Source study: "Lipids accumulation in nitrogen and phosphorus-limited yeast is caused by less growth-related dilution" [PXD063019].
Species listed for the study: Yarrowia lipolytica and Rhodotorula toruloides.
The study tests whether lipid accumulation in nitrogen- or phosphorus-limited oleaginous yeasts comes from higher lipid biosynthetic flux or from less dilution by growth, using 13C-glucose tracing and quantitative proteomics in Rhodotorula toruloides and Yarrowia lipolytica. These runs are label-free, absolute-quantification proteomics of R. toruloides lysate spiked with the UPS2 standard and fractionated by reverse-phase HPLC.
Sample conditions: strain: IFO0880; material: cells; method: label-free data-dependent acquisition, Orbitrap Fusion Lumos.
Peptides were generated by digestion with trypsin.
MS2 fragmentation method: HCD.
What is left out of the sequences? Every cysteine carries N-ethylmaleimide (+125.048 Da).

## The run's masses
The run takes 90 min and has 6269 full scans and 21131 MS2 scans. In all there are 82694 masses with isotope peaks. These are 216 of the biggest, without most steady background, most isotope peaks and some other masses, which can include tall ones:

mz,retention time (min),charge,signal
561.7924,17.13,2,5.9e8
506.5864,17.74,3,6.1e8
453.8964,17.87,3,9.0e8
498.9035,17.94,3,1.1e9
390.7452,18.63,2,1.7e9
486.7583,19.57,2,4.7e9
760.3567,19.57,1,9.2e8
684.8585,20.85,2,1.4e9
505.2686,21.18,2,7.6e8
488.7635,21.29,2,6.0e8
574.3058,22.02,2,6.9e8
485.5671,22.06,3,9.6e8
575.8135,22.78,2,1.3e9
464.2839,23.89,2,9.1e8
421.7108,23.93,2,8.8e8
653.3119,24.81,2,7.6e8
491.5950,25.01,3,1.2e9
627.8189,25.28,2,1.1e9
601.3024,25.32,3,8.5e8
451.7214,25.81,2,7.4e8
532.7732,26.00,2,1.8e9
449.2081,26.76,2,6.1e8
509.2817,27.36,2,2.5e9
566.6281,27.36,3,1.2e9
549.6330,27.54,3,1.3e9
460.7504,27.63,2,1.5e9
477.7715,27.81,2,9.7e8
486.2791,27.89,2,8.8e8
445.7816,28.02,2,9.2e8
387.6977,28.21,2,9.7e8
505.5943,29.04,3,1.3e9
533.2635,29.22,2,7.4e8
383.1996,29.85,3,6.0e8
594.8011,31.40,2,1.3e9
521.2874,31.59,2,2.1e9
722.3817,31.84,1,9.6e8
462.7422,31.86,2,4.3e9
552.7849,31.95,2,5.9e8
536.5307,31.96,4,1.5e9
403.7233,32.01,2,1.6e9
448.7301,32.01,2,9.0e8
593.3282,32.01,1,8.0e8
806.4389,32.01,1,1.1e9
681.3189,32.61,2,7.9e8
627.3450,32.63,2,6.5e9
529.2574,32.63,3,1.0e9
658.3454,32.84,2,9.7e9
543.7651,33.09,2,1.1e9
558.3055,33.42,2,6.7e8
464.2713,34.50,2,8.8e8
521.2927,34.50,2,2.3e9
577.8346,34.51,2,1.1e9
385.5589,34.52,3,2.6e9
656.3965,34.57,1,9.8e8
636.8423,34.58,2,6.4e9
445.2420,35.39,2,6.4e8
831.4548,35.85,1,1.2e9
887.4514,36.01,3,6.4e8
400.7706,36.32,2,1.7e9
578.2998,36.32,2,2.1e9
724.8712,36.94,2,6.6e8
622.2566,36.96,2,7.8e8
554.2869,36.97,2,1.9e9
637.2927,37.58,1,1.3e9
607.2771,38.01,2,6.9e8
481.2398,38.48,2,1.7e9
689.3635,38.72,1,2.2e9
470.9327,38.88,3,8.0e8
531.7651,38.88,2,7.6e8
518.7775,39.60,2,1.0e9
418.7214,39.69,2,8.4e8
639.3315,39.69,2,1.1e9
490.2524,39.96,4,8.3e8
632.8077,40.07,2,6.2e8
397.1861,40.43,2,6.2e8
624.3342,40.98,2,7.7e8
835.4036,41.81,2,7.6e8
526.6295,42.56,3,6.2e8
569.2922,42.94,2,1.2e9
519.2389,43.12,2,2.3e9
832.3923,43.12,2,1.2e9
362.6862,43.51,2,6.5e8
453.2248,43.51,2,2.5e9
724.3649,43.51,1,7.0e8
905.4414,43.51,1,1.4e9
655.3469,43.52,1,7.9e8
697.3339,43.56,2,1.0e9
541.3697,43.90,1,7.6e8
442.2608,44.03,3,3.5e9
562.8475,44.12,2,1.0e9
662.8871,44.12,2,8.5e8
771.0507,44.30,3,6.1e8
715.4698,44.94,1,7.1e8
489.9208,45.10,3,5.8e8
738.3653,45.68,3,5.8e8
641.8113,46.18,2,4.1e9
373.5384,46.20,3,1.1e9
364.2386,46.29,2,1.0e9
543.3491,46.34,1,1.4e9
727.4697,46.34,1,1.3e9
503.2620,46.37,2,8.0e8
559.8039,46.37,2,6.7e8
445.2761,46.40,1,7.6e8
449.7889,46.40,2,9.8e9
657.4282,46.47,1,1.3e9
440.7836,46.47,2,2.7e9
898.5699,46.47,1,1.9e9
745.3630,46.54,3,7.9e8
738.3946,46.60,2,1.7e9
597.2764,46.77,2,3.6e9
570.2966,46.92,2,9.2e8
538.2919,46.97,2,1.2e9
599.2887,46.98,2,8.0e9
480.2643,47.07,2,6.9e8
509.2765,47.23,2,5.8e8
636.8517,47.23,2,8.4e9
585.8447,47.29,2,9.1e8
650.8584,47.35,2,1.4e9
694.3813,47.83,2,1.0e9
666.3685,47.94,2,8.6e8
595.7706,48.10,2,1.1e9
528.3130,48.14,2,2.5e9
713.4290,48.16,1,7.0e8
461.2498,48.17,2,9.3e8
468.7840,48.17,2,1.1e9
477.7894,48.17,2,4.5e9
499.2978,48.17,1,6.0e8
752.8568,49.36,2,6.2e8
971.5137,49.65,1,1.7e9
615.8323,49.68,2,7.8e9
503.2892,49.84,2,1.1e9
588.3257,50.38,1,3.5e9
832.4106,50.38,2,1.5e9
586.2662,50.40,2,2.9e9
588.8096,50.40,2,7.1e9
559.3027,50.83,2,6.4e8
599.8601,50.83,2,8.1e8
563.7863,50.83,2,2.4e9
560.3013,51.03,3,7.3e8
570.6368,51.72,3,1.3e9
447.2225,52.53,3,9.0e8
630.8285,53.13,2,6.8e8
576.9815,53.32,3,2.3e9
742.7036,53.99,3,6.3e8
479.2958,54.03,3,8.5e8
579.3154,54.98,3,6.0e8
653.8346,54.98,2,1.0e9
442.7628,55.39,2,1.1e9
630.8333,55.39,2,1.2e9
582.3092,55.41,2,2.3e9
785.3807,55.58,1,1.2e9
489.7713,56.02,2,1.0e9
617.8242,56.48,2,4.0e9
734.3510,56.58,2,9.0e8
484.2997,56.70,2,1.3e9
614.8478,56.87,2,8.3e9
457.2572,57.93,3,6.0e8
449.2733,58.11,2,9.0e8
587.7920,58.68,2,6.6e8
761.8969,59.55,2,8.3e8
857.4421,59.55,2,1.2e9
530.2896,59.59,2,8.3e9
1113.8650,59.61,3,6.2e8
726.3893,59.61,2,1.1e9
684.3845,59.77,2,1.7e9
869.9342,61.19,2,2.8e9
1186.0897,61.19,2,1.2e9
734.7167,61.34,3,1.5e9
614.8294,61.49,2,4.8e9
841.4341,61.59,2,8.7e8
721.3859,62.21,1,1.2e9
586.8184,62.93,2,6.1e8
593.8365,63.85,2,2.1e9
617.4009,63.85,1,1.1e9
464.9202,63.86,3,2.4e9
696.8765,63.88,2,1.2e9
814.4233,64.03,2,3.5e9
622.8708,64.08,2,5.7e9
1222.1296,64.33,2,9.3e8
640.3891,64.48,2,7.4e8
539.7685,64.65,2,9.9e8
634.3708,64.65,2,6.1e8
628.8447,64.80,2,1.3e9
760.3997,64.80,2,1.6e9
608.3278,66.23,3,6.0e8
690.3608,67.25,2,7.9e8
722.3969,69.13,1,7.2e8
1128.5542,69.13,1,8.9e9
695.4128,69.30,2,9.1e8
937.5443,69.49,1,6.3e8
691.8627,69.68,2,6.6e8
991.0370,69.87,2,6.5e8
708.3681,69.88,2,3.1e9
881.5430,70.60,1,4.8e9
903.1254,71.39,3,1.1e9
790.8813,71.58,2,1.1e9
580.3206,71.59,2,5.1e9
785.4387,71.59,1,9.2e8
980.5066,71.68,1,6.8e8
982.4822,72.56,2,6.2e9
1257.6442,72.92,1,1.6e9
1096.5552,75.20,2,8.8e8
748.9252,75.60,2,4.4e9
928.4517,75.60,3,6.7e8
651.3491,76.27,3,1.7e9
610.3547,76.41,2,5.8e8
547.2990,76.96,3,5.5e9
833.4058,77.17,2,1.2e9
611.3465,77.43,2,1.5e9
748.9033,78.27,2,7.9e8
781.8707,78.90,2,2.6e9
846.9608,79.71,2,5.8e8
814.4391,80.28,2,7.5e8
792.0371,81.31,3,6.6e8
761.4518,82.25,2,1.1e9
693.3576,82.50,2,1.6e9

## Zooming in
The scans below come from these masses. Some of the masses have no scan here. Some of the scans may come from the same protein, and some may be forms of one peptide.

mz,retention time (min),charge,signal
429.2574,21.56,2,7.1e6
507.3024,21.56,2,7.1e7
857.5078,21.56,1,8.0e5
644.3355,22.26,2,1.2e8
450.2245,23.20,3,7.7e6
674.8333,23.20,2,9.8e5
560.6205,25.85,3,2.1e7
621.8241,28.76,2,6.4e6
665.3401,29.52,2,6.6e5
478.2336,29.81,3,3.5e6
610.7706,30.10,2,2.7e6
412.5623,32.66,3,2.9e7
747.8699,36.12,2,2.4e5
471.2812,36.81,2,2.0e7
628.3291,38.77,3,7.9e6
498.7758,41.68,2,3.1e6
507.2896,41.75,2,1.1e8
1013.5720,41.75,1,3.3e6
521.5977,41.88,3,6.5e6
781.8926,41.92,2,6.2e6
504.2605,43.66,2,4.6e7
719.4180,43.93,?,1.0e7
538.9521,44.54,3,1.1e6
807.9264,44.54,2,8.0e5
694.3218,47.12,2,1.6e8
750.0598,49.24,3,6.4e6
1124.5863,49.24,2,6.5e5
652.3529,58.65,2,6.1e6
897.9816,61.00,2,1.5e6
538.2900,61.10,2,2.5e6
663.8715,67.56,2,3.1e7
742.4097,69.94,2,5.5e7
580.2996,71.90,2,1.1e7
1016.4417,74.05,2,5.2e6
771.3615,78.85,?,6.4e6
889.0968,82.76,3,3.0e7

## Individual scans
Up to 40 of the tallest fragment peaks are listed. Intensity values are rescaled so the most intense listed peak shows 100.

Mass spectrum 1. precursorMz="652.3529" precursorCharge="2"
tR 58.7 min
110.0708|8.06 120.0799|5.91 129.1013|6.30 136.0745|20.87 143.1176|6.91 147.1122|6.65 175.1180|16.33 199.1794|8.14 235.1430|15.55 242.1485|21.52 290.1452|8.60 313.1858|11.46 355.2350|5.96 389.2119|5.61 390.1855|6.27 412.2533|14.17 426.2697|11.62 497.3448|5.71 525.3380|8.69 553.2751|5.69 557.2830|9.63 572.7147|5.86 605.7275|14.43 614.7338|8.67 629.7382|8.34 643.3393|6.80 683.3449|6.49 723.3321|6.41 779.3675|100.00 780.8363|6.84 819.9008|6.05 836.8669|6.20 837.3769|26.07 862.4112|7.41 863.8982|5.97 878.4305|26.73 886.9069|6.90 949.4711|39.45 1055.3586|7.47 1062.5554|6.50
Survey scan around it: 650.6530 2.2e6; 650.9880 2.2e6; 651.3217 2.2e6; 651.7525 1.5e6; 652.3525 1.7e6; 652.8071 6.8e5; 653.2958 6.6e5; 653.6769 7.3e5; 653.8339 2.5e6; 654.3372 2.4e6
Sequences that fit:
  GLAIAVPEGTYGR: leaning
  GIAIAVPEGTYGR: doubtful
I/L variants: identical fragment masses.
Protein: Deoxyuridine 5'-triphosphate nucleotidohydrolase (FGENESH: predicted gene_1.30, A0A0K3C3K0)
Marked peaks (best match):
imm Y	136.0745
a2	143.1176
y1	175.1180
b3	242.1485
b4	355.2350
y7^2	390.1855
b5	426.2697
a6	497.3448
b6	525.3380
y5	553.2751
prec-H2O^2	643.3393
y7	779.3675
y8	878.4305
y9	949.4711
y10	1062.5554

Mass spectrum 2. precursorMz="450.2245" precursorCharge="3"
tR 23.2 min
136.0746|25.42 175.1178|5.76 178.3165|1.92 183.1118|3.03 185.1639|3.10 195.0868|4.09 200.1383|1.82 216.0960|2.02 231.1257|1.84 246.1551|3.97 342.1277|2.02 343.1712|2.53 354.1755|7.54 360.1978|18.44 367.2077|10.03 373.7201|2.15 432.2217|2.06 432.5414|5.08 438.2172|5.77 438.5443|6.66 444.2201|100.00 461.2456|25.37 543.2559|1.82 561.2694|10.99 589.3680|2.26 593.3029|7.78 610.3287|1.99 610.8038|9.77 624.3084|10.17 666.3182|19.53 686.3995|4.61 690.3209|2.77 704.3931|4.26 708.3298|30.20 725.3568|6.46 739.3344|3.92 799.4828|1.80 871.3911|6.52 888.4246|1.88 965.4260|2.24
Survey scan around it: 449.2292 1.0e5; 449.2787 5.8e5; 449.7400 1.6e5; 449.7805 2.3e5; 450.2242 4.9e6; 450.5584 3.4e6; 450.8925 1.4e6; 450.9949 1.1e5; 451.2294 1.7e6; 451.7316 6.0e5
Sequences that fit:
  QVRPEDYTNAR: confident
Protein: BY PROTMAP: gi|342320342|gb|EGU12283.1| EXS family protein/ERD1/XPR1/SYG1 family protein [Rhodotorula glutinis ATCC 204091] (FGENESH: predicted gene_18.33, A0A0K3CW07)
Marked peaks:
imm Y	136.0746
y1	175.1178
a2	200.1383
internal TN	216.0960
y4^2	231.1257
y2	246.1551
internal PED	342.1277
y3-NH3	343.1712
b6-H2O^2	354.1755
y3	360.1978
b3-NH3	367.2077
prec-H2O^3	444.2201
y4	461.2456
b9-H2O^2	543.2559
y9^2	561.2694
b5-NH3	593.3029
b5	610.3287
y10^2	610.8038
y5	624.3084
b6-NH3	708.3298
b6	725.3568
y6	739.3344
b7-NH3	871.3911
b7	888.4246
y8	965.4260

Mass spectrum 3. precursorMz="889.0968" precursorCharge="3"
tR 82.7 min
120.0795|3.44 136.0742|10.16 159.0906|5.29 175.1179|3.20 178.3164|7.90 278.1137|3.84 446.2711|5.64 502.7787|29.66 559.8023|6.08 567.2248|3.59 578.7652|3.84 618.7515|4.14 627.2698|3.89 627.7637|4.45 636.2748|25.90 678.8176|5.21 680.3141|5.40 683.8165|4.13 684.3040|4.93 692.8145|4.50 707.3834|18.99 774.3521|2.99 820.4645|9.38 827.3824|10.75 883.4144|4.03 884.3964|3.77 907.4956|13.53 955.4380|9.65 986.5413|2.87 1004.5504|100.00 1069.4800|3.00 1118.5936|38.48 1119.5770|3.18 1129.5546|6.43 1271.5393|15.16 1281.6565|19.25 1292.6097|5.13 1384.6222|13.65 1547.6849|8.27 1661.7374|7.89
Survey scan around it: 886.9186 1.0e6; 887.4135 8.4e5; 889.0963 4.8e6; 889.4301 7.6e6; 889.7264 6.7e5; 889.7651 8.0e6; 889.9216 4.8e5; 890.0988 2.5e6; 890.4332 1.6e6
Sequences that fit:
  WQHDLFGANSDLYNPSINFSAIR: confident
Protein: RRM domain-containing protein (AAT19DRAFT_16471, A0A2T0A3G0)
Marked peaks:
imm F	120.0795
imm Y	136.0742
imm W	159.0906
y1	175.1179
internal YN	278.1137
y4	446.2711
y9^2	502.7787
y10^2	559.8023
b4	567.2248
b10^2	578.7652
b11-H2O^2	627.2698
b11-NH3^2	627.7637
b11^2	636.2748
b5	680.3141
b12-H2O^2	683.8165
b12-NH3^2	684.3040
b12^2	692.8145
y6	707.3834
b13^2	774.3521
y7	820.4645
b6	827.3824
prec-NH3^3	883.4144
b7	884.3964
y8	907.4956
b8	955.4380
y9-H2O	986.5413
y9	1004.5504
b9	1069.4800
y10	1118.5936
b11	1271.5393
y11	1281.6565
b12	1384.6222
b13	1547.6849
b14	1661.7374

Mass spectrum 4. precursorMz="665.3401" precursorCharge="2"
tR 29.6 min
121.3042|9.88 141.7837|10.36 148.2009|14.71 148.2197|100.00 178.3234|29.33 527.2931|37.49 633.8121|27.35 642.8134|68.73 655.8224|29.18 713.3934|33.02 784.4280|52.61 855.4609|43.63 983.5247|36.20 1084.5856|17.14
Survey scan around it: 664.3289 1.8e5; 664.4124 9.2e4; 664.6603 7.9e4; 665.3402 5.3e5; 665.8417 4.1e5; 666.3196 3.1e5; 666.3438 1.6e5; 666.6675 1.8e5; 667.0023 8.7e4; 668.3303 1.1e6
Sequences that fit:
  SSATGAAASVPTGPR: fairly confident
Protein: RRM domain-containing protein (AAT19DRAFT_16471, A0A2T0A3G0)
Marked peaks:
y5	527.2931
y7	713.3934
y8	784.4280
y9	855.4609
y11	983.5247

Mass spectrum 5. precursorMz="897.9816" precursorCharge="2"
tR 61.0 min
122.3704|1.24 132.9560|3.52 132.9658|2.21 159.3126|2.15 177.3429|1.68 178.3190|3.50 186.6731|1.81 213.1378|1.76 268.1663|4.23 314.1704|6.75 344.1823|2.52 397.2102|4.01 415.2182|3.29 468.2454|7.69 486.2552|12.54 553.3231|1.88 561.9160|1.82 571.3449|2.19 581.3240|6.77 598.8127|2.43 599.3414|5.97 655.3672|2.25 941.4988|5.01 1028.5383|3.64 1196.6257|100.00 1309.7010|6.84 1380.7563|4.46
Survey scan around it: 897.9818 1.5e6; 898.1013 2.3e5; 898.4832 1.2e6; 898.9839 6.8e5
Sequences that fit:
  ATLEAIPASPISSPTPSR: fairly confident
Protein: Phosphodiesterase (FGENESH: predicted gene_18.17, A0A0K3CSJ4)
Marked peaks:
b3-H2O	268.1663
internal LEA	314.1704
internal TLE	344.1823
b4-H2O	397.2102
b4	415.2182
b5-H2O	468.2454
b5	486.2552
a6	571.3449
b6-H2O	581.3240
y12^2	598.8127
b6	599.3414
y13^2	655.3672
y9	941.4988
y10	1028.5383
y12	1196.6257
y13	1309.7010
y14	1380.7563

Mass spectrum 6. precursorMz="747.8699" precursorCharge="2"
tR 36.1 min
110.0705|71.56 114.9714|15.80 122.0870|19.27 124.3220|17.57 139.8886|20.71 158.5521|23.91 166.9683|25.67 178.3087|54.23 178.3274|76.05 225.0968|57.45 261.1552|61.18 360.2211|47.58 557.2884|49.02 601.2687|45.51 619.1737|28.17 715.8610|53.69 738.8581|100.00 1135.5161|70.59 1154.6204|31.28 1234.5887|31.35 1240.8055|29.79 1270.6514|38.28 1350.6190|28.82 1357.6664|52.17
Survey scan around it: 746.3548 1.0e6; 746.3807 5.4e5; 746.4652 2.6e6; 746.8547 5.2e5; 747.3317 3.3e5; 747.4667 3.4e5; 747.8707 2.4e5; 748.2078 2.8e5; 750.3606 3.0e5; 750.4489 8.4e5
Sequences that fit:
  HSFNVSNSYVVNK: leaning
Protein: RHTO0S01e04236g1_1 (RHTO0S_01e04236g, A0A061ALP0), if the peptide is right
Marked peaks:
imm H	110.0705
b2	225.0968
y2	261.1552
y3	360.2211
prec-H2O^2	738.8581
b10	1135.5161
b11	1234.5887
y11	1270.6514
y12	1357.6664

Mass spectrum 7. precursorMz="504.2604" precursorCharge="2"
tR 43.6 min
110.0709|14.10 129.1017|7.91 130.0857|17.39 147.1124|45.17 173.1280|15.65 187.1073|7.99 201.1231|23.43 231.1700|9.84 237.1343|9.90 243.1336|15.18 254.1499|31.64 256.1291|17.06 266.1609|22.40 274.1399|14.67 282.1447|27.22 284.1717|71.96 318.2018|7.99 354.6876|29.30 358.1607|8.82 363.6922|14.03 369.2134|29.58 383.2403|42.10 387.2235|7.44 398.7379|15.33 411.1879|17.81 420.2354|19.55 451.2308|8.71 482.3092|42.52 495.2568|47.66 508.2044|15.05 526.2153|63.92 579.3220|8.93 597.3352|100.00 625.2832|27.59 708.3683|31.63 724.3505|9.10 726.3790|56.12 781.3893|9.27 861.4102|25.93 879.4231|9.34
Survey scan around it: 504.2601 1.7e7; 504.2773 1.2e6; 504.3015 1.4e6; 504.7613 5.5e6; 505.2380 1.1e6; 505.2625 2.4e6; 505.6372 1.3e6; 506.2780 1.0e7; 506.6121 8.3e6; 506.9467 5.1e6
Sequences that fit:
  (pyro)-QGLEDVVHK: confident
Protein: Phospho-2-dehydro-3-deoxyheptonate aldolase (FGENESH: predicted gene_7.397, A0A0K3CLR7)
Marked peaks:
imm H	110.0709
y1-H2O	129.1017
y1-NH3	130.0857
y1	147.1124
internal VH	237.1343
internal LE	243.1336
a3	254.1499
y2-H2O	266.1609
b3	282.1447
y2	284.1717
y6-H2O^2	354.6876
internal LED	358.1607
y6^2	363.6922
y3	383.2403
b4	411.1879
y7^2	420.2354
internal DVVH	451.2308
y4	482.3092
prec-H2O^2	495.2568
b5-H2O	508.2044
b5	526.2153
y5-H2O	579.3220
y5	597.3352
b6	625.2832
y6-H2O	708.3683
b7	724.3505
y6	726.3790
b8	861.4102

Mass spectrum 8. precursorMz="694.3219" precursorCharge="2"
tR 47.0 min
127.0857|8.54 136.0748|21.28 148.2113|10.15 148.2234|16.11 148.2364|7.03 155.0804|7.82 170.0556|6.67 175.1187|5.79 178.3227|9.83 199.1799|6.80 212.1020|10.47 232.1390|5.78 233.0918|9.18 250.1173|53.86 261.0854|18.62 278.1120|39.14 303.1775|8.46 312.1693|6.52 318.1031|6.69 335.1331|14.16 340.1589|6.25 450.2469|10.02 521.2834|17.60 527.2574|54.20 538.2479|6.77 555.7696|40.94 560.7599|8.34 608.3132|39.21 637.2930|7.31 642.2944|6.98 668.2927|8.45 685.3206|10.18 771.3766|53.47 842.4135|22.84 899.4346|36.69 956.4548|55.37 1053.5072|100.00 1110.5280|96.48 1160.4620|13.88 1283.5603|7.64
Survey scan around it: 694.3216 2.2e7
Sequences that fit:
  NYGPGGAYSAFAGR: confident
Protein: BY PROTMAP: gi|472584941|gb|EMS22516.1| sterol metabolism-related protein [Rhodosporidium toruloides NP11] gi|647400924|emb|CDR46779.1| RHTO0S13e01640g1_1 [Rhodosporidium toruloides] (FGENESH: predicted gene_16.125, A0A0K3CQG4)
Marked peaks:
internal GP-CO	127.0857
imm Y	136.0748
internal GP	155.0804
y1	175.1187
internal GPG	212.1020
y2	232.1390
a2	250.1173
b2-NH3	261.0854
b2	278.1120
y3	303.1775
b3-NH3	318.1031
b3	335.1331
y4	450.2469
y5	521.2834
y11^2	527.2574
y12^2	555.7696
y6	608.3132
y13^2	637.2930
prec-H2O^2	685.3206
y7	771.3766
y8	842.4135
y9	899.4346
y10	956.4548
y11	1053.5072
y12	1110.5280

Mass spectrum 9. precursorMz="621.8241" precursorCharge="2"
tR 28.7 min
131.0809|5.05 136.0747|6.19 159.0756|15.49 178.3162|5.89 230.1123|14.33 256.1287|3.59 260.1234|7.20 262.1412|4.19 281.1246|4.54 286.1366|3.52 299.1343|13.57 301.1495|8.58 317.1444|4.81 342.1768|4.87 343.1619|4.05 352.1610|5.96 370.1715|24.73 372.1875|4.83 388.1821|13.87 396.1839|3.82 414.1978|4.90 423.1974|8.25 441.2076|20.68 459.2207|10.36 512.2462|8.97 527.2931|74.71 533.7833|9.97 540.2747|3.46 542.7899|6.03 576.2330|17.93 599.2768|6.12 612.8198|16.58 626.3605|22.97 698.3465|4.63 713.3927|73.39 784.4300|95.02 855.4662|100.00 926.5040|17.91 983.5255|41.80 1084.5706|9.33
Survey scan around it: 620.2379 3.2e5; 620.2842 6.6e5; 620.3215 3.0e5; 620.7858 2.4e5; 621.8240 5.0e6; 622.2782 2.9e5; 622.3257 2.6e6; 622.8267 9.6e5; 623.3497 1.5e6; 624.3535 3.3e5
Relative to scan 4, this peptide measures about 87.03 Da lighter. Shared peaks include scan 4's y5, y7, y8, y9 and y11.
Sequences that fit:
  SATGAAASVPTGPR: confident
Protein: RRM domain-containing protein (AAT19DRAFT_16471, A0A2T0A3G0)
Marked peaks:
a2	131.0809
b2	159.0756
internal ATG	230.1123
internal PTG	256.1287
b3	260.1234
b4-H2O	299.1343
internal ATGA	301.1495
b4	317.1444
b5-H2O	370.1715
b5	388.1821
b6-H2O	441.2076
b6	459.2207
b7-H2O	512.2462
y5	527.2931
y12-H2O^2	533.7833
y12^2	542.7899
b8-H2O	599.2768
prec-H2O^2	612.8198
y6	626.3605
b9-H2O	698.3465
y7	713.3927
y8	784.4300
y9	855.4662
y10	926.5040
y11	983.5255
y12	1084.5706

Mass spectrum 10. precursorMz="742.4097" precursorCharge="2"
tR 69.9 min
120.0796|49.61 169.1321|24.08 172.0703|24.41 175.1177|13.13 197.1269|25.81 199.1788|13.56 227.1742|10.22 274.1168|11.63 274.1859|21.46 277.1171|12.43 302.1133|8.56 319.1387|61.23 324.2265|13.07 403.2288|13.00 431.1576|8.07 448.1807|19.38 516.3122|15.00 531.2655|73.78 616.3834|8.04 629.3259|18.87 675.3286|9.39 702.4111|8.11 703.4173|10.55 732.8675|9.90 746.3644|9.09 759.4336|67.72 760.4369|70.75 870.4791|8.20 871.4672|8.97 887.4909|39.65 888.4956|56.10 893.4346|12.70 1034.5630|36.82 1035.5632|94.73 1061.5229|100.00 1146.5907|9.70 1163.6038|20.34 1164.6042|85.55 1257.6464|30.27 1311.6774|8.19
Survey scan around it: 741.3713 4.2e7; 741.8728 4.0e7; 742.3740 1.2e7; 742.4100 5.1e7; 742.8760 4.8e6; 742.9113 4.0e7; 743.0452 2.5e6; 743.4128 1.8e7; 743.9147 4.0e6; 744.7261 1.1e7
Sequences that fit:
  LLPVPAFAASSPGEK: fairly confident
Protein: Phospho-2-dehydro-3-deoxyheptonate aldolase (FGENESH: predicted gene_7.397, A0A0K3CLR7)
Marked peaks:
imm F	120.0796
a2	199.1788
b2	227.1742
b3	324.2265
y11^2	531.2655
y13^2	629.3259
y7	675.3286
y8	746.3644
y9	893.4346
y11	1061.5229
y13	1257.6464

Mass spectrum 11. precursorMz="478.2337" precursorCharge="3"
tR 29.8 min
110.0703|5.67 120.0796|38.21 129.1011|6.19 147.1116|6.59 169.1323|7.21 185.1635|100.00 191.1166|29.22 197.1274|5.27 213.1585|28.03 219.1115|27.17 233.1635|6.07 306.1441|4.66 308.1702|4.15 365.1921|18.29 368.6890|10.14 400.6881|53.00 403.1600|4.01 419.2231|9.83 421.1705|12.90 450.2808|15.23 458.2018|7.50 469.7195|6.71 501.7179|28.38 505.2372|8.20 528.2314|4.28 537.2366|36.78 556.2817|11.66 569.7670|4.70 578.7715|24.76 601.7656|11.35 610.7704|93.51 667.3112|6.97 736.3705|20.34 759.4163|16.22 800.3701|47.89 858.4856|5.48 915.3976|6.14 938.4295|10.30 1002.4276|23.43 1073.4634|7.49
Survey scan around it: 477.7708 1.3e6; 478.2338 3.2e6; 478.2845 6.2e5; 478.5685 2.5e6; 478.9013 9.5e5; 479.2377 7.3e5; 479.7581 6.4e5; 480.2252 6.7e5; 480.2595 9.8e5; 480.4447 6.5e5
Sequences that fit:
  VIFASDPM(ox)HGNTK: confident
Protein: Phospho-2-dehydro-3-deoxyheptonate aldolase (FGENESH: predicted gene_7.397, A0A0K3CLR7)
Marked peaks:
imm H	110.0703
imm F	120.0796
y1-H2O	129.1011
y1	147.1116
a2	185.1635
internal FA-CO	191.1166
b2	213.1585
internal FA	219.1115
internal FAS	306.1441
y7-CH4SO^2	368.6890
y7^2	400.6881
y4	419.2231
internal FASD	421.1705
y8^2	458.2018
y9-CH4SO^2	469.7195
y9^2	501.7179
y10-CH4SO^2	505.2372
y10-H2O^2	528.2314
y10^2	537.2366
y5	556.2817
y11-CH4SO^2	578.7715
y11-H2O^2	601.7656
y11^2	610.7704
y12^2	667.3112
y7-CH4SO	736.3705
y7	800.3701
y8	915.3976
y9-CH4SO	938.4295
y9	1002.4276
y10	1073.4634

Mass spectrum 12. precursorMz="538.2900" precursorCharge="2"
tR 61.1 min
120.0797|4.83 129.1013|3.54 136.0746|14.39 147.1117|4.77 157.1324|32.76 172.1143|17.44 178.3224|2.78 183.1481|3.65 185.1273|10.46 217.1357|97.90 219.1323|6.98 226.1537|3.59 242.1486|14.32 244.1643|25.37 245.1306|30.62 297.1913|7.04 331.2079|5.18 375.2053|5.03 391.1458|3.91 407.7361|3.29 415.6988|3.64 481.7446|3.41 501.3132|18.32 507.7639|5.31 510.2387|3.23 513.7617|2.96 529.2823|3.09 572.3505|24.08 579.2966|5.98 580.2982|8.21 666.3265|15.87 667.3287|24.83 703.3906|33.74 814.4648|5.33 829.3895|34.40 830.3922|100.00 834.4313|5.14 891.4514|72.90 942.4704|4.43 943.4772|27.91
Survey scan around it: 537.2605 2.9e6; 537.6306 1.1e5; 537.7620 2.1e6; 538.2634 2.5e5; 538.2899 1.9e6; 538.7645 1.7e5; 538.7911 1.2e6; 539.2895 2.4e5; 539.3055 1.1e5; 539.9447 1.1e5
Sequences that fit:
  AIGMMAGIVGR: confident
Protein: RNA polymerase II assembly factor Rtp1 C-terminal domain-containing protein (AAT19DRAFT_9401, A0A2T0A235)
Marked peaks:
a2	157.1324
b2	185.1273
b3	242.1486
y3	331.2079
internal GMMA	391.1458
y5	501.3132
prec-H2O^2	529.2823
y6	572.3505
y7	703.3906
y8	834.4313
y9	891.4514

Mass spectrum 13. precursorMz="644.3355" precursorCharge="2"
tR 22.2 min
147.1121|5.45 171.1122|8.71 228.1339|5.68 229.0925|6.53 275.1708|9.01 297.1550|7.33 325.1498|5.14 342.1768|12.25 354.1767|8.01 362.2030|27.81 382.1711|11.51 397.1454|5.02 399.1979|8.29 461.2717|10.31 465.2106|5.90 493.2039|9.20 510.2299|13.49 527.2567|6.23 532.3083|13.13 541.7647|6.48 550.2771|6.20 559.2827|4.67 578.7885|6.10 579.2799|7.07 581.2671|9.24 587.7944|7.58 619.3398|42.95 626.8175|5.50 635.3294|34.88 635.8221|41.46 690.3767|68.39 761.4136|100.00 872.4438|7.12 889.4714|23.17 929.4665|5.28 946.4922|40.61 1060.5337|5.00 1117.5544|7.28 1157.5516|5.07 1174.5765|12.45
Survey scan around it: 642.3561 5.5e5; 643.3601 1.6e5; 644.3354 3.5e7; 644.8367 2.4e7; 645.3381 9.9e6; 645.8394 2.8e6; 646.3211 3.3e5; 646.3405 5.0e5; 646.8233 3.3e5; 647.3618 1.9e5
Sequences that fit:
  LGGNGQAASAVSGAK: confident
Protein: RRM domain-containing protein (AAT19DRAFT_16471, A0A2T0A3G0)
Marked peaks:
y1	147.1121
b2	171.1122
b3	228.1339
internal GGN	229.0925
y3	275.1708
b4-NH3	325.1498
b4	342.1768
y4	362.2030
b5-NH3	382.1711
b5	399.1979
y5	461.2717
b6-NH3	510.2299
b6	527.2567
y6	532.3083
y13-H2O^2	550.2771
y13^2	559.2827
y14-H2O^2	578.7885
y14-NH3^2	579.2799
b7-NH3	581.2671
y14^2	587.7944
y7	619.3398
prec-H2O^2	635.3294
prec-NH3^2	635.8221
y8	690.3767
y9	761.4136
y10-NH3	872.4438
y10	889.4714
y11-NH3	929.4665
y11	946.4922
y12	1060.5337
y13	1117.5544
y14-NH3	1157.5516
y14	1174.5765

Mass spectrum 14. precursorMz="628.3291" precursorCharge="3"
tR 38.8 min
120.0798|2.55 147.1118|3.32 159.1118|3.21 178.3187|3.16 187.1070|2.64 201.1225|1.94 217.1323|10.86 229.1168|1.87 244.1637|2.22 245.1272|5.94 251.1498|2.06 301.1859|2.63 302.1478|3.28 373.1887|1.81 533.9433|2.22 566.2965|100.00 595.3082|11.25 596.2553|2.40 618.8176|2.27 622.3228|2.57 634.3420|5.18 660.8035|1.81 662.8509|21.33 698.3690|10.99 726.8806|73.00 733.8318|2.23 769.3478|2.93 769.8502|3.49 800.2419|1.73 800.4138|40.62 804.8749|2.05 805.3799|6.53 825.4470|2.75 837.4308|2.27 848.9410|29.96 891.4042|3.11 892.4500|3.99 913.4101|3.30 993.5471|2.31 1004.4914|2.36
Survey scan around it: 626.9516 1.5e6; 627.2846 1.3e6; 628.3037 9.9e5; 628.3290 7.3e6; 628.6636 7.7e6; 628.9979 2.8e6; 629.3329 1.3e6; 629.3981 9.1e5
Sequences that fit:
  VSPFGAGGGTARPGPSSVGPK: confident
Protein: RNA polymerase II assembly factor Rtp1 C-terminal domain-containing protein (AAT19DRAFT_9401, A0A2T0A235)
Marked peaks:
imm F	120.0798
y1	147.1118
a2	159.1118
b2	187.1070
internal PF-CO	217.1323
y2	244.1637
internal PF	245.1272
y3	301.1859
internal PFG	302.1478
internal PFGA	373.1887
y18^3	533.9433
y19^3	566.2965
y20^3	595.3082
prec-H2O^3	622.3228
y14^2	634.3420
y15^2	662.8509
y16^2	698.3690
y17^2	726.8806
y18^2	800.4138
y9	825.4470
y19^2	848.9410
y20^2	892.4500

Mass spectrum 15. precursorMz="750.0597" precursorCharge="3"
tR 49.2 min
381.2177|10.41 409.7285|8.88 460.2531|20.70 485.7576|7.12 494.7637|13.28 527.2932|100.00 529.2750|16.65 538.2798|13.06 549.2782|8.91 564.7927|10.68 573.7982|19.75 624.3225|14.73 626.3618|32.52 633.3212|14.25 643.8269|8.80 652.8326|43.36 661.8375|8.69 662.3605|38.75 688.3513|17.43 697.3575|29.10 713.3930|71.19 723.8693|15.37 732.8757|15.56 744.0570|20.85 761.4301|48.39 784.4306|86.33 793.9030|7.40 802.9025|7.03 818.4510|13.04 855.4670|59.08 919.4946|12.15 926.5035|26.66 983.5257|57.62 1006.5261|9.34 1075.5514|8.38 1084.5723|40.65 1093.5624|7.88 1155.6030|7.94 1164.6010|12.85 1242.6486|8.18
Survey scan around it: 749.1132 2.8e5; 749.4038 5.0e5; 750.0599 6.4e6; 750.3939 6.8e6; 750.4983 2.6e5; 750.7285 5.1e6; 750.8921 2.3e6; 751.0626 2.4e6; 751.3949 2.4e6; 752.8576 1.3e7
Compared with scan 4, the neutral mass is about 918.49 Da heavier. Recurring here: that scan's y5, y7, y8, y9 and y11.
Sequences that fit:
  HSVGPALVGTSSATGAAASVPTGPR: confident
Protein: RRM domain-containing protein (AAT19DRAFT_16471, A0A2T0A3G0)
Marked peaks:
b8^2	381.2177
b9^2	409.7285
b10^2	460.2531
b11-H2O^2	494.7637
y5	527.2932
b12-H2O^2	538.2798
b6	549.2782
b13-H2O^2	573.7982
b14-H2O^2	624.3225
y6	626.3618
b14^2	633.3212
b15-H2O^2	652.8326
b15^2	661.8375
b7	662.3605
b16-H2O^2	688.3513
b16^2	697.3575
y7	713.3930
b17-H2O^2	723.8693
b17^2	732.8757
prec-H2O^3	744.0570
b8	761.4301
y8	784.4306
y18^2	793.9030
b19-H2O^2	802.9025
b9	818.4510
y9	855.4670
b10	919.4946
y10	926.5035
y11	983.5257
b11	1006.5261
b12-H2O	1075.5514
y12	1084.5723
b12	1093.5624
y13	1155.6030
b13	1164.6010
y14	1242.6486

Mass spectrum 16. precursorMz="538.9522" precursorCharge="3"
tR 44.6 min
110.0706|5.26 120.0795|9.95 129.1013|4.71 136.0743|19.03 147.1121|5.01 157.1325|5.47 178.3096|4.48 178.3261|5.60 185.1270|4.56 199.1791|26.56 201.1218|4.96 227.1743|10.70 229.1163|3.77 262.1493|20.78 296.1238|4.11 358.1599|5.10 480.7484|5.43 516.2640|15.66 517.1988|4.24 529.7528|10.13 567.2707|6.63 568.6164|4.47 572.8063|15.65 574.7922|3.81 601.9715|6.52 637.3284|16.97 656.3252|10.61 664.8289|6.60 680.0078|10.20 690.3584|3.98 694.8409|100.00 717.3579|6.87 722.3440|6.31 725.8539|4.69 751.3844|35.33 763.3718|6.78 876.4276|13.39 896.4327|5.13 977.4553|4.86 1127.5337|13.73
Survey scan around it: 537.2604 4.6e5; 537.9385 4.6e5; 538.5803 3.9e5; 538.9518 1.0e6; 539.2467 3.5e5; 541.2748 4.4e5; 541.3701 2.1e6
Sequences that fit:
  ILDELASRPGSVDSR: confident
Protein: Phospho-2-dehydro-3-deoxyheptonate aldolase (FGENESH: predicted gene_7.397, A0A0K3CLR7)
Marked peaks:
internal LA-CO	157.1325
internal LA	185.1270
a2	199.1791
internal LD-CO	201.1218
b2	227.1743
internal LD	229.1163
y2	262.1493
internal LDE	358.1599
y9^2	480.7484
y10^2	516.2640
y11^2	572.8063
y12^2	637.3284
y13^2	694.8409
y7	717.3579
y14^2	751.3844

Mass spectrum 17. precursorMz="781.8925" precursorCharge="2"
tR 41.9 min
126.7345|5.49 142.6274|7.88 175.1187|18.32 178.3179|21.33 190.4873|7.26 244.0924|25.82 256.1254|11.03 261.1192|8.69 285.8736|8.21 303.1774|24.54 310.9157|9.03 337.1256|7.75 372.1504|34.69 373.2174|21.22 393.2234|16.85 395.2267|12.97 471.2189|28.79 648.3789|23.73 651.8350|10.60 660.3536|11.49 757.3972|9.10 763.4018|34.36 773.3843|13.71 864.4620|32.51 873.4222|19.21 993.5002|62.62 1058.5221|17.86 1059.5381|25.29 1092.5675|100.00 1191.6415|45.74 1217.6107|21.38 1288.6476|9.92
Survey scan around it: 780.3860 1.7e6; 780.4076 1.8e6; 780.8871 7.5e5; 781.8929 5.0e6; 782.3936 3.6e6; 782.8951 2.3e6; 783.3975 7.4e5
Sequences that fit:
  DGAQVVETDFKPTR: confident
Protein: Uncharacterized protein (AAT19DRAFT_8723, A0A2T0AI15)
Marked peaks:
y1	175.1187
b3	244.0924
b4	372.1504
y3	373.2174
b5	471.2189
y5	648.3789
y11-NH3^2	651.8350
y11^2	660.3536
y6	763.4018
prec-NH3^2	773.3843
y7	864.4620
y8	993.5002
y9	1092.5675
y10	1191.6415

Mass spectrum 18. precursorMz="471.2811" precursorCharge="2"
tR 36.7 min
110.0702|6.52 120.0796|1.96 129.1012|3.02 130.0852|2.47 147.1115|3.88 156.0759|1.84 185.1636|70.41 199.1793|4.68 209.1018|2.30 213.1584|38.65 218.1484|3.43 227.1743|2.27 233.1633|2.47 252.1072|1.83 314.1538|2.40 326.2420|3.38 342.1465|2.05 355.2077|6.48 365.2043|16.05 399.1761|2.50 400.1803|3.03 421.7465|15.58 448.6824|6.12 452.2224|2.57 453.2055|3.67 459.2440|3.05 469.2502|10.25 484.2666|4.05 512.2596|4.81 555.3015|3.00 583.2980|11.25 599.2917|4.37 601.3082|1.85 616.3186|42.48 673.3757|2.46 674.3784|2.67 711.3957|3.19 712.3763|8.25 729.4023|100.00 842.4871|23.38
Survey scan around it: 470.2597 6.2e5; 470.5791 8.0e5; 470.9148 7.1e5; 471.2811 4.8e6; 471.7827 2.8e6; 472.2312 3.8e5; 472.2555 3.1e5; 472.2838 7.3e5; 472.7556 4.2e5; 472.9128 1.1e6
Sequences that fit:
  VLLFNHAK: confident
Protein: Deoxyuridine 5'-triphosphate nucleotidohydrolase (FGENESH: predicted gene_1.30, A0A0K3C3K0)
Marked peaks:
imm H	110.0702
imm F	120.0796
y1-H2O	129.1012
y1-NH3	130.0852
y1	147.1115
a2	185.1636
internal LL-CO	199.1793
internal HA	209.1018
b2	213.1584
y2	218.1484
internal LL	227.1743
internal NH	252.1072
b3	326.2420
y3	355.2077
y6^2	365.2043
internal FNH	399.1761
y7^2	421.7465
y4-NH3	452.2224
y4	469.2502
internal LFNH	512.2596
y5-NH3	599.2917
y5	616.3186
y6-NH3	712.3763
y6	729.4023
y7	842.4871

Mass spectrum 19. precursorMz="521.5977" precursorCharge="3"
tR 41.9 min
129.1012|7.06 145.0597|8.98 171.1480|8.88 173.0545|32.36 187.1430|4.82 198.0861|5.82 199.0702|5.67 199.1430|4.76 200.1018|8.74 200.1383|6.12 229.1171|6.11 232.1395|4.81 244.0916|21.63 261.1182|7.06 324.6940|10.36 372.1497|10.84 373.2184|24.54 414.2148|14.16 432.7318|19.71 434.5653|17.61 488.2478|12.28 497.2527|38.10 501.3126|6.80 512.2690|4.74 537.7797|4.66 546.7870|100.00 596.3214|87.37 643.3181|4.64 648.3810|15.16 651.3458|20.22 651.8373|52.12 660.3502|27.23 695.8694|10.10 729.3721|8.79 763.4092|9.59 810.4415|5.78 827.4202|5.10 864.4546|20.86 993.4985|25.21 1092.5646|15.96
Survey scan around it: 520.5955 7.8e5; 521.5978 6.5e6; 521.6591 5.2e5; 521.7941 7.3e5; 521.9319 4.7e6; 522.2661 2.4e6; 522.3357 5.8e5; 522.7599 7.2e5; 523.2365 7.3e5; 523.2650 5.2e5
Same neutral mass as scan 17, at another charge and at about the same time. Shared peaks include that scan's b4, y3, y5, y6, y7, y8, y9 and y11^2.
Sequences that fit:
  DGAQVVETDFKPTR: confident
Protein: Uncharacterized protein (AAT19DRAFT_8723, A0A2T0AI15)
Marked peaks:
a2	145.0597
internal VV-CO	171.1480
b2	173.0545
internal VV	199.1430
internal AQ	200.1018
internal VE	229.1171
b3	244.0916
y5^2	324.6940
b4	372.1497
y3	373.2184
y7^2	432.7318
y8-H2O^2	488.2478
y8^2	497.2527
y4	501.3126
y9-H2O^2	537.7797
y9^2	546.7870
y10^2	596.3214
y5	648.3810
y11-H2O^2	651.3458
y11-NH3^2	651.8373
y11^2	660.3502
y12^2	695.8694
y6	763.4092
y7	864.4546
y8	993.4985
y9	1092.5646

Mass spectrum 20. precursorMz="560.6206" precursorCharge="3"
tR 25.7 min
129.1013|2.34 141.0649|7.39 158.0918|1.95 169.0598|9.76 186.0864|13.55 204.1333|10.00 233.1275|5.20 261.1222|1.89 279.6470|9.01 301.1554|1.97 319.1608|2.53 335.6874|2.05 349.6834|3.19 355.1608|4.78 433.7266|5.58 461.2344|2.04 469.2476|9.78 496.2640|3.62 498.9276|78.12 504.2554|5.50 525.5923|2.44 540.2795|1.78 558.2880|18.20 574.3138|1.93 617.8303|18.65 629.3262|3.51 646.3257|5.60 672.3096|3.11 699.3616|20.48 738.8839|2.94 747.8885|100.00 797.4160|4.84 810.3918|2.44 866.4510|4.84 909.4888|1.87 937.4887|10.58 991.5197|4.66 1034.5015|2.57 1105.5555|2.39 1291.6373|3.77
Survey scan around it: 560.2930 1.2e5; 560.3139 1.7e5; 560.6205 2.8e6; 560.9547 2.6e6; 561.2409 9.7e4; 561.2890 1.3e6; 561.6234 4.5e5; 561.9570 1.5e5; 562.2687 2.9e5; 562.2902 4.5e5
Sequences that fit:
  ANPYSRPPPAAPAADGK: confident
Protein: RRM domain-containing protein (AAT19DRAFT_16471, A0A2T0A3G0)
Marked peaks:
y1-H2O	129.1013
a2	158.0918
b2-NH3	169.0598
b2	186.0864
y2	204.1333
internal PY-CO	233.1275
internal PY	261.1222
y6^2	279.6470
y3	319.1608
internal PAAD	355.1608
y5	461.2344
y11^2	496.2640
y15^3	498.9276
internal PYSR	504.2554
y6-H2O	540.2795
y6	558.2880
y12^2	574.3138
y13^2	617.8303
y7	629.3262
b6-NH3	672.3096
y14^2	699.3616
y15-H2O^2	738.8839
y15^2	747.8885
y9	797.4160
y11	991.5197
b10-NH3	1034.5015

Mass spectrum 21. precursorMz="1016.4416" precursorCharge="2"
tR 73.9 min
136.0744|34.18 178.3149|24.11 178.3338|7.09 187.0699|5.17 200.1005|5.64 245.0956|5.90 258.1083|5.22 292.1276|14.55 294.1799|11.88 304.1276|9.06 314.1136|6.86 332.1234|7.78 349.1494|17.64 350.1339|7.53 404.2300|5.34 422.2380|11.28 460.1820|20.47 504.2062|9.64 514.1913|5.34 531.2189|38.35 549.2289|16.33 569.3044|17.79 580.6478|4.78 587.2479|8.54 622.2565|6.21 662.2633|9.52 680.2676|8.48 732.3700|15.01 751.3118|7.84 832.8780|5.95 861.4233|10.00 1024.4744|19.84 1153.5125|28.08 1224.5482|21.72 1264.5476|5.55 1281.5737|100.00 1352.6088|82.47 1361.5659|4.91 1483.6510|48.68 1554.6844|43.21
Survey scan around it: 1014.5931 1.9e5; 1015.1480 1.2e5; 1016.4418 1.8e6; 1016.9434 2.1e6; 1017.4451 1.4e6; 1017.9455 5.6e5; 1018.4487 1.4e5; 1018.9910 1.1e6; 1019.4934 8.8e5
Sequences that fit:
  EGYQAMAGAEYEYFQFK: confident
Protein: BY PROTMAP: gi|472588501|gb|EMS25973.1| glutamine synthetase [Rhodosporidium toruloides NP11] gi|647396293|emb|CDR38329.1| RHTO0S03e08306g1_1 [Rhodosporidium toruloides] (FGENESH: predicted gene_1.524, A0A0K3C755)
Marked peaks:
imm Y	136.0744
b2	187.0699
internal QA	200.1005
internal GAE	258.1083
internal YQ	292.1276
y2	294.1799
b3-H2O	332.1234
internal GYQ	349.1494
b3	350.1339
y3-H2O	404.2300
y3	422.2380
b4-H2O	460.1820
b5-H2O	531.2189
b5	549.2289
y4	569.3044
b6-H2O	662.2633
b6	680.2676
y5	732.3700
b7	751.3118
y14-H2O^2	832.8780
y7	1024.4744
y8	1153.5125
y9	1224.5482
y10-NH3	1264.5476
y10	1281.5737
y11	1352.6088
y12	1483.6510
y13	1554.6844

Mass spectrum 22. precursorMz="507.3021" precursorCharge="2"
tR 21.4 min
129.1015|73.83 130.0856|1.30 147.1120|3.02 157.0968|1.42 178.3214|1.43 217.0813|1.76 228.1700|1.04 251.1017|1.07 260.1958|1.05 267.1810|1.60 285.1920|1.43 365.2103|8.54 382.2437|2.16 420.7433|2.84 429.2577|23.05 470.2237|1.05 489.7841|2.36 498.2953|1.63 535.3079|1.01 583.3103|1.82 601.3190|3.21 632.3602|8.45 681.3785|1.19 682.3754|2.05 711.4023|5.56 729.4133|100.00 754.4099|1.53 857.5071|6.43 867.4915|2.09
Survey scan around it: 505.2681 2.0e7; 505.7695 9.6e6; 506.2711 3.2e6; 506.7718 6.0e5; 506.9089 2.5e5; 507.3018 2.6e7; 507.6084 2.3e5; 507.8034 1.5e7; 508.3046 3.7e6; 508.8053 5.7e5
Sequences that fit:
  GVKPPSSTLK: confident
Protein: K Homology domain-containing protein (AAT19DRAFT_13109, A0A2T0ADL2)
Marked peaks:
a2	129.1015
y1-NH3	130.0856
y1	147.1120
b2	157.0968
internal VK	228.1700
y2	260.1958
b3-H2O	267.1810
b3	285.1920
y7^2	365.2103
b4	382.2437
y8-NH3^2	420.7433
y8^2	429.2577
internal PPSST	470.2237
prec-H2O^2	498.2953
y5	535.3079
internal PPSSTL	583.3103
y6	632.3602
y7-H2O	711.4023
y7	729.4133
b8	754.4099
y8	857.5071
b9	867.4915

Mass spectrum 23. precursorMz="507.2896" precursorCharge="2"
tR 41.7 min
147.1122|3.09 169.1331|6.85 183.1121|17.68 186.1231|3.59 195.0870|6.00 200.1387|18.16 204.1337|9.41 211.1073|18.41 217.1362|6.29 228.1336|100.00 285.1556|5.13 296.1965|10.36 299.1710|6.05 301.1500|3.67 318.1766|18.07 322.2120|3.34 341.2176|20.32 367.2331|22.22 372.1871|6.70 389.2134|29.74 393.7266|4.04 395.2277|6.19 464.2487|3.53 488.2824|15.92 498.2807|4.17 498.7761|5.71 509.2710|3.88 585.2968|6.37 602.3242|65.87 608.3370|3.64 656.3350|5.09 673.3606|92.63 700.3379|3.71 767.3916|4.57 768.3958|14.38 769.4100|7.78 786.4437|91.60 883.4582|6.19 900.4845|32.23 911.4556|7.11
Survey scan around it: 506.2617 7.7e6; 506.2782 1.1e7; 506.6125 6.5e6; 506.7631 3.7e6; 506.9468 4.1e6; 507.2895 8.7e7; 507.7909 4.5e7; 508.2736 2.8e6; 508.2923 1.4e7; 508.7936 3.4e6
Sequences that fit:
  LNLANVANGK: confident
Protein: Phospho-2-dehydro-3-deoxyheptonate aldolase (FGENESH: predicted gene_7.397, A0A0K3CLR7)
Marked peaks:
y1	147.1122
y2-H2O	186.1231
a2	200.1387
y2	204.1337
b2-NH3	211.1073
b2	228.1336
internal ANV	285.1556
internal NLA	299.1710
y3-NH3	301.1500
y3	318.1766
b3	341.2176
y4-NH3	372.1871
y4	389.2134
y8^2	393.7266
b4-NH3	395.2277
y5	488.2824
prec-H2O^2	498.2807
prec-NH3^2	498.7761
b5-NH3	509.2710
y6-NH3	585.2968
y6	602.3242
b6-NH3	608.3370
y7-NH3	656.3350
y7	673.3606
y8	786.4437
y9-NH3	883.4582
y9	900.4845

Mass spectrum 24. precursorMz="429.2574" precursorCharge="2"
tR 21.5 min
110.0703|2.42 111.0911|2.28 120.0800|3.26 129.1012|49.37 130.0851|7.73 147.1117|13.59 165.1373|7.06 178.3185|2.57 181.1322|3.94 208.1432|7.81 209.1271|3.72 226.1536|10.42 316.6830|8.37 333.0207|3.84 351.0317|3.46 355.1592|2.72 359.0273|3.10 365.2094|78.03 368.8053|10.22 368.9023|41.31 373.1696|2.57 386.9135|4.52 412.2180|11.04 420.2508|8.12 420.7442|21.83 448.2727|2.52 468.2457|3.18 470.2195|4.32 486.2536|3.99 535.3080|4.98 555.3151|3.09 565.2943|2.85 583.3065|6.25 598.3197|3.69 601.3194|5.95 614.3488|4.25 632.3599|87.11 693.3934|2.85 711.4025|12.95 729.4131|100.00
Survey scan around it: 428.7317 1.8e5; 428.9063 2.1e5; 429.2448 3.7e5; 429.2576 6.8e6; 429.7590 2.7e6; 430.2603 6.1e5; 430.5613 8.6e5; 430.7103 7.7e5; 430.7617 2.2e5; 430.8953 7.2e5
Against scan 22, this peptide measures about 156.09 Da lighter. The two peak together, so the shorter may have broken off the longer in the ion source. Recurring here: scan 22's y1, y5, y6, y7 and y7^2. Moved by the same mass: scan 22's b4 to 226.1536 (b2 here), b8 to 598.3197 (b6 here), b9 to 711.4025 (b7 here).
Sequences that fit:
  KPPSSTLK: confident
Protein: K Homology domain-containing protein (AAT19DRAFT_13109, A0A2T0ADL2)
Marked peaks:
y1-H2O	129.1012
y1-NH3	130.0851
y1	147.1117
b2-H2O	208.1432
b2-NH3	209.1271
b2	226.1536
y6^2	316.6830
y7^2	365.2094
internal PSST	373.1696
prec-H2O^2	420.2508
prec-NH3^2	420.7442
y4	448.2727
internal PPSST	470.2195
internal PSSTL	486.2536
y5	535.3080
internal PPSSTL	583.3065
b6	598.3197
y6-H2O	614.3488
y6	632.3599
b7-H2O	693.3934
b7	711.4025
y7	729.4131

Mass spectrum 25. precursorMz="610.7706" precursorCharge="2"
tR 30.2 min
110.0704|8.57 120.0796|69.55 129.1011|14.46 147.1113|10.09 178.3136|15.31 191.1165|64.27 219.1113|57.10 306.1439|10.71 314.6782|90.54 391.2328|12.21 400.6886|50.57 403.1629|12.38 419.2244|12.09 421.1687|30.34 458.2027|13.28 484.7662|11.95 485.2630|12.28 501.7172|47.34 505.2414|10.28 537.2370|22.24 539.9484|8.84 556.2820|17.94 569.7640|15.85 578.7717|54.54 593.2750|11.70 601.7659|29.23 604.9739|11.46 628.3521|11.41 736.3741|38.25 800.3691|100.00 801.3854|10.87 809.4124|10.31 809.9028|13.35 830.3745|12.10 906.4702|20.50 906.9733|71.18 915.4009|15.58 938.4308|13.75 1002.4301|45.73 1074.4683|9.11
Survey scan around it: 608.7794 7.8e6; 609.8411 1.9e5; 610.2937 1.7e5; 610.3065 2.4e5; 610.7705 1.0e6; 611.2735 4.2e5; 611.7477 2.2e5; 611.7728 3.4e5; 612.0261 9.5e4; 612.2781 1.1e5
Compared with scan 11, the neutral mass is about 212.15 Da lighter. Shared peaks include scan 11's y5, y7, y7^2, y8, y8^2, y9, y9^2 and y10^2.
Sequences that fit:
  FASDPM(ox)HGNTK: fairly confident
Protein: Phospho-2-dehydro-3-deoxyheptonate aldolase (FGENESH: predicted gene_7.397, A0A0K3CLR7)
Marked peaks:
imm H	110.0704
imm F	120.0796
y1-H2O	129.1011
y1	147.1113
a2	191.1165
b2	219.1113
b3	306.1439
y7^2	400.6886
b4-H2O	403.1629
y4	419.2244
b4	421.1687
y8^2	458.2027
y9^2	501.7172
y10^2	537.2370
y5	556.2820
prec-CH4SO^2	578.7717
prec-H2O^2	601.7659
y7-CH4SO	736.3741
y7	800.3691
y8	915.4009
y9-CH4SO	938.4308
y9	1002.4301

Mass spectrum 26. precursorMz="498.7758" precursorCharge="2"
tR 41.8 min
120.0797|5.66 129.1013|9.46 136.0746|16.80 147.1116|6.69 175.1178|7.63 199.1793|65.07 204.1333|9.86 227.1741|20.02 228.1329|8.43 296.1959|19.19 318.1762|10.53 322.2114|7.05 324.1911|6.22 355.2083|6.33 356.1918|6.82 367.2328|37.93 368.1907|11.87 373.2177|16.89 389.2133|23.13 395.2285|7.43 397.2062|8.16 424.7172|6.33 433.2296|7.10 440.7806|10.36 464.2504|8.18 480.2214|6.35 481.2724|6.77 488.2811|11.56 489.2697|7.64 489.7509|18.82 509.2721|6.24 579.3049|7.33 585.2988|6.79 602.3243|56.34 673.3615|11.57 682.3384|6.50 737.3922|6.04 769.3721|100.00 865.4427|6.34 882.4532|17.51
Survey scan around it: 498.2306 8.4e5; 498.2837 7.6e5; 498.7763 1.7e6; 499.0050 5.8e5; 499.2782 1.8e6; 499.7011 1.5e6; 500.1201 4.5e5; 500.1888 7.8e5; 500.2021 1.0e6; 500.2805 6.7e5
Compared with scan 23, the neutral mass is about 17.03 Da lighter. The peaks in common include scan 23's y1, y2, y3, y4, y5, y6 and y7. Moved by the same mass: scan 23's b3 to 324.1911.
Sequences that fit:
  LN(-nh3)LANVANGK: tentative
Protein: Phospho-2-dehydro-3-deoxyheptonate aldolase (FGENESH: predicted gene_7.397, A0A0K3CLR7), if the peptide is right
Marked peaks:
y1-H2O	129.1013
y1	147.1116
y2	204.1333
a3	296.1959
y3	318.1762
b3	324.1911
internal ANVA	356.1918
a4	367.2328
y4	389.2133
b4	395.2285
a5	481.2724
y5	488.2811
b5	509.2721
y6-NH3	585.2988
y6	602.3243
y7	673.3615

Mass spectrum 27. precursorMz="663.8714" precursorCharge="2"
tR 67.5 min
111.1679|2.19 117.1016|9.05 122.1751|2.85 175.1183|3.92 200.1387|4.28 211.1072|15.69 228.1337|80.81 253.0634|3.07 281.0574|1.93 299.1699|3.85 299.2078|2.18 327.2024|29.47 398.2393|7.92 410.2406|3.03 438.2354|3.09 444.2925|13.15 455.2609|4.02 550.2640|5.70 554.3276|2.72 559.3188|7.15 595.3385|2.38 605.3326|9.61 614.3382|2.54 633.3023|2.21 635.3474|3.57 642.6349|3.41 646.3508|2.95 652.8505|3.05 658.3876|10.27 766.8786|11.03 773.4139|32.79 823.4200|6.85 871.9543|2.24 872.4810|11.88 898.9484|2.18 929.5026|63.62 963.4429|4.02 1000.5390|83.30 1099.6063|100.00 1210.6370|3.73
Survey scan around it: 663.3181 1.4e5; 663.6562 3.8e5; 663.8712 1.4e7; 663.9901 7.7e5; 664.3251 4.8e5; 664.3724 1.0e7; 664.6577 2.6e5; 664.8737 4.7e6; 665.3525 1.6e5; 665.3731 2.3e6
Sequences that fit:
  VQVAGVDVDGVLR: confident
Protein: BY PROTMAP: gi|472588501|gb|EMS25973.1| glutamine synthetase [Rhodosporidium toruloides NP11] gi|647396293|emb|CDR38329.1| RHTO0S03e08306g1_1 [Rhodosporidium toruloides] (FGENESH: predicted gene_1.524, A0A0K3C755)
Marked peaks:
y1	175.1183
a2	200.1387
b2-NH3	211.1072
b2	228.1337
internal QVA	299.1699
a3	299.2078
b3	327.2024
b4	398.2393
b5-NH3	438.2354
y4	444.2925
b5	455.2609
b6	554.3276
y5	559.3188
y12-H2O^2	605.3326
y12^2	614.3382
y6	658.3876
y7	773.4139
y8	872.4810
y9	929.5026
y10	1000.5390
y11	1099.6063
y12-NH3	1210.6370

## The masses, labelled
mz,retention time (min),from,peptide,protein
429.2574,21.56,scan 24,KPPSSTLK,K Homology domain-containing protein (A0A2T0ADL2)
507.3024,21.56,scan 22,GVKPPSSTLK,K Homology domain-containing protein (A0A2T0ADL2)
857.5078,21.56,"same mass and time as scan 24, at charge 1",KPPSSTLK,K Homology domain-containing protein (A0A2T0ADL2)
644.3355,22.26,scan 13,LGGNGQAASAVSGAK,RRM domain-containing protein (A0A2T0A3G0)
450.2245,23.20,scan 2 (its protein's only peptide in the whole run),QVRPEDYTNAR,BY PROTMAP: gi|342320342|gb|EGU12283.1| EXS family protein/ERD1/XPR1/SYG1 family protein [Rhodotorula glutinis ATCC 204091] (A0A0K3CW07) (rests on one peptide)
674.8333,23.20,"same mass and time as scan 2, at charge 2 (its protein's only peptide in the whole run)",QVRPEDYTNAR,BY PROTMAP: gi|342320342|gb|EGU12283.1| EXS family protein/ERD1/XPR1/SYG1 family protein [Rhodotorula glutinis ATCC 204091] (A0A0K3CW07) (rests on one peptide)
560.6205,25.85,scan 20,ANPYSRPPPAAPAADGK,RRM domain-containing protein (A0A2T0A3G0)
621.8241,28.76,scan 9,SATGAAASVPTGPR,RRM domain-containing protein (A0A2T0A3G0)
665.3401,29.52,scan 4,SSATGAAASVPTGPR,RRM domain-containing protein (A0A2T0A3G0)
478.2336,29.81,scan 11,VIFASDPM(ox)HGNTK,Phospho-2-dehydro-3-deoxyheptonate aldolase (A0A0K3CLR7)
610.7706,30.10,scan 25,FASDPM(ox)HGNTK,Phospho-2-dehydro-3-deoxyheptonate aldolase (A0A0K3CLR7)
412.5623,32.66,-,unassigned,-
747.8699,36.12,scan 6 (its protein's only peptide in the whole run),HSFNVSNSYVVNK (uncertain),"RHTO0S01e04236g1_1 (A0A061ALP0), if the peptide is right (rests on one peptide)"
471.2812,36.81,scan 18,VLLFNHAK,Deoxyuridine 5'-triphosphate nucleotidohydrolase (A0A0K3C3K0)
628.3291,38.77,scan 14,VSPFGAGGGTARPGPSSVGPK,RNA polymerase II assembly factor Rtp1 C-terminal domain-containing protein (A0A2T0A235)
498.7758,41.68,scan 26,LN(-nh3)LANVANGK (uncertain),"Phospho-2-dehydro-3-deoxyheptonate aldolase (A0A0K3CLR7), if the peptide is right"
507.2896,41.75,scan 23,LNLANVANGK,Phospho-2-dehydro-3-deoxyheptonate aldolase (A0A0K3CLR7)
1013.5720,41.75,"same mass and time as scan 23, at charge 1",LNLANVANGK,Phospho-2-dehydro-3-deoxyheptonate aldolase (A0A0K3CLR7)
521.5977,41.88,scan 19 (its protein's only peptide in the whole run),DGAQVVETDFKPTR,Uncharacterized protein (A0A2T0AI15) (rests on one peptide)
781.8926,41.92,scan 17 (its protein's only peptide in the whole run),DGAQVVETDFKPTR,Uncharacterized protein (A0A2T0AI15) (rests on one peptide)
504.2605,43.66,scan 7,(pyro)-QGLEDVVHK,Phospho-2-dehydro-3-deoxyheptonate aldolase (A0A0K3CLR7)
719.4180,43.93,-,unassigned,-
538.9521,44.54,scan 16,ILDELASRPGSVDSR,Phospho-2-dehydro-3-deoxyheptonate aldolase (A0A0K3CLR7)
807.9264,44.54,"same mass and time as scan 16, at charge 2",ILDELASRPGSVDSR,Phospho-2-dehydro-3-deoxyheptonate aldolase (A0A0K3CLR7)
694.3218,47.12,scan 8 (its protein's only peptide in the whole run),NYGPGGAYSAFAGR,BY PROTMAP: gi|472584941|gb|EMS22516.1| sterol metabolism-related protein [Rhodosporidium toruloides NP11] gi|647400924|emb|CDR46779.1| RHTO0S13e01640g1_1 [Rhodosporidium toruloides] (A0A0K3CQG4) (rests on one peptide)
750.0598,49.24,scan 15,HSVGPALVGTSSATGAAASVPTGPR,RRM domain-containing protein (A0A2T0A3G0)
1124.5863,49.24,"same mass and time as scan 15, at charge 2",HSVGPALVGTSSATGAAASVPTGPR,RRM domain-containing protein (A0A2T0A3G0)
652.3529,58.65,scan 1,GLAIAVPEGTYGR (I or L uncertain),Deoxyuridine 5'-triphosphate nucleotidohydrolase (A0A0K3C3K0)
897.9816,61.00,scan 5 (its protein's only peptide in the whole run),ATLEAIPASPISSPTPSR,Phosphodiesterase (A0A0K3CSJ4) (rests on one peptide)
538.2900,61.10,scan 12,AIGMMAGIVGR,RNA polymerase II assembly factor Rtp1 C-terminal domain-containing protein (A0A2T0A235)
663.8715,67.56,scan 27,VQVAGVDVDGVLR,BY PROTMAP: gi|472588501|gb|EMS25973.1| glutamine synthetase [Rhodosporidium toruloides NP11] gi|647396293|emb|CDR38329.1| RHTO0S03e08306g1_1 [Rhodosporidium toruloides] (A0A0K3C755)
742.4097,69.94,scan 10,LLPVPAFAASSPGEK,Phospho-2-dehydro-3-deoxyheptonate aldolase (A0A0K3CLR7)
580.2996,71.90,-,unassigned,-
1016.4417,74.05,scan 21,EGYQAMAGAEYEYFQFK,BY PROTMAP: gi|472588501|gb|EMS25973.1| glutamine synthetase [Rhodosporidium toruloides NP11] gi|647396293|emb|CDR38329.1| RHTO0S03e08306g1_1 [Rhodosporidium toruloides] (A0A0K3C755)
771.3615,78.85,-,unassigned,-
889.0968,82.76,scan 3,WQHDLFGANSDLYNPSINFSAIR,RRM domain-containing protein (A0A2T0A3G0)

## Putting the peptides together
- Scans 1 and 18: 2 peptides of Deoxyuridine 5'-triphosphate nucleotidohydrolase (FGENESH: predicted gene_1.30, A0A0K3C3K0). These scans cover residues 137-149 and 182-189 of its 259 residues.
- Scans 3, 4, 9, 13, 15 and 20: 6 peptides of RRM domain-containing protein (AAT19DRAFT_16471, A0A2T0A3G0). These scans cover residues 30-69, 257-281 and 413-427 of its 454 residues.
- Scans 7, 10, 11, 16, 23 and 25: 6 peptides of Phospho-2-dehydro-3-deoxyheptonate aldolase (FGENESH: predicted gene_7.397, A0A0K3CLR7). These scans cover residues 51-59, 77-86, 282-296, 388-400 and 504-518 of its 521 residues. Scan 26 may belong here too.
- Scans 12 and 14: 2 peptides of RNA polymerase II assembly factor Rtp1 C-terminal domain-containing protein (AAT19DRAFT_9401, A0A2T0A235). These scans cover residues 119-129 and 135-155 of its 1223 residues.
- Scans 21 and 27: 2 peptides of BY PROTMAP: gi|472588501|gb|EMS25973.1| glutamine synthetase [Rhodosporidium toruloides NP11] gi|647396293|emb|CDR38329.1| RHTO0S03e08306g1_1 [Rhodosporidium toruloides] (FGENESH: predicted gene_1.524, A0A0K3C755). These scans cover residues 21-33 and 134-150 of its 478 residues.
- Scans 22 and 24: 2 peptides of K Homology domain-containing protein (AAT19DRAFT_13109, A0A2T0ADL2). These scans cover residues 1189-1198 of its 1363 residues.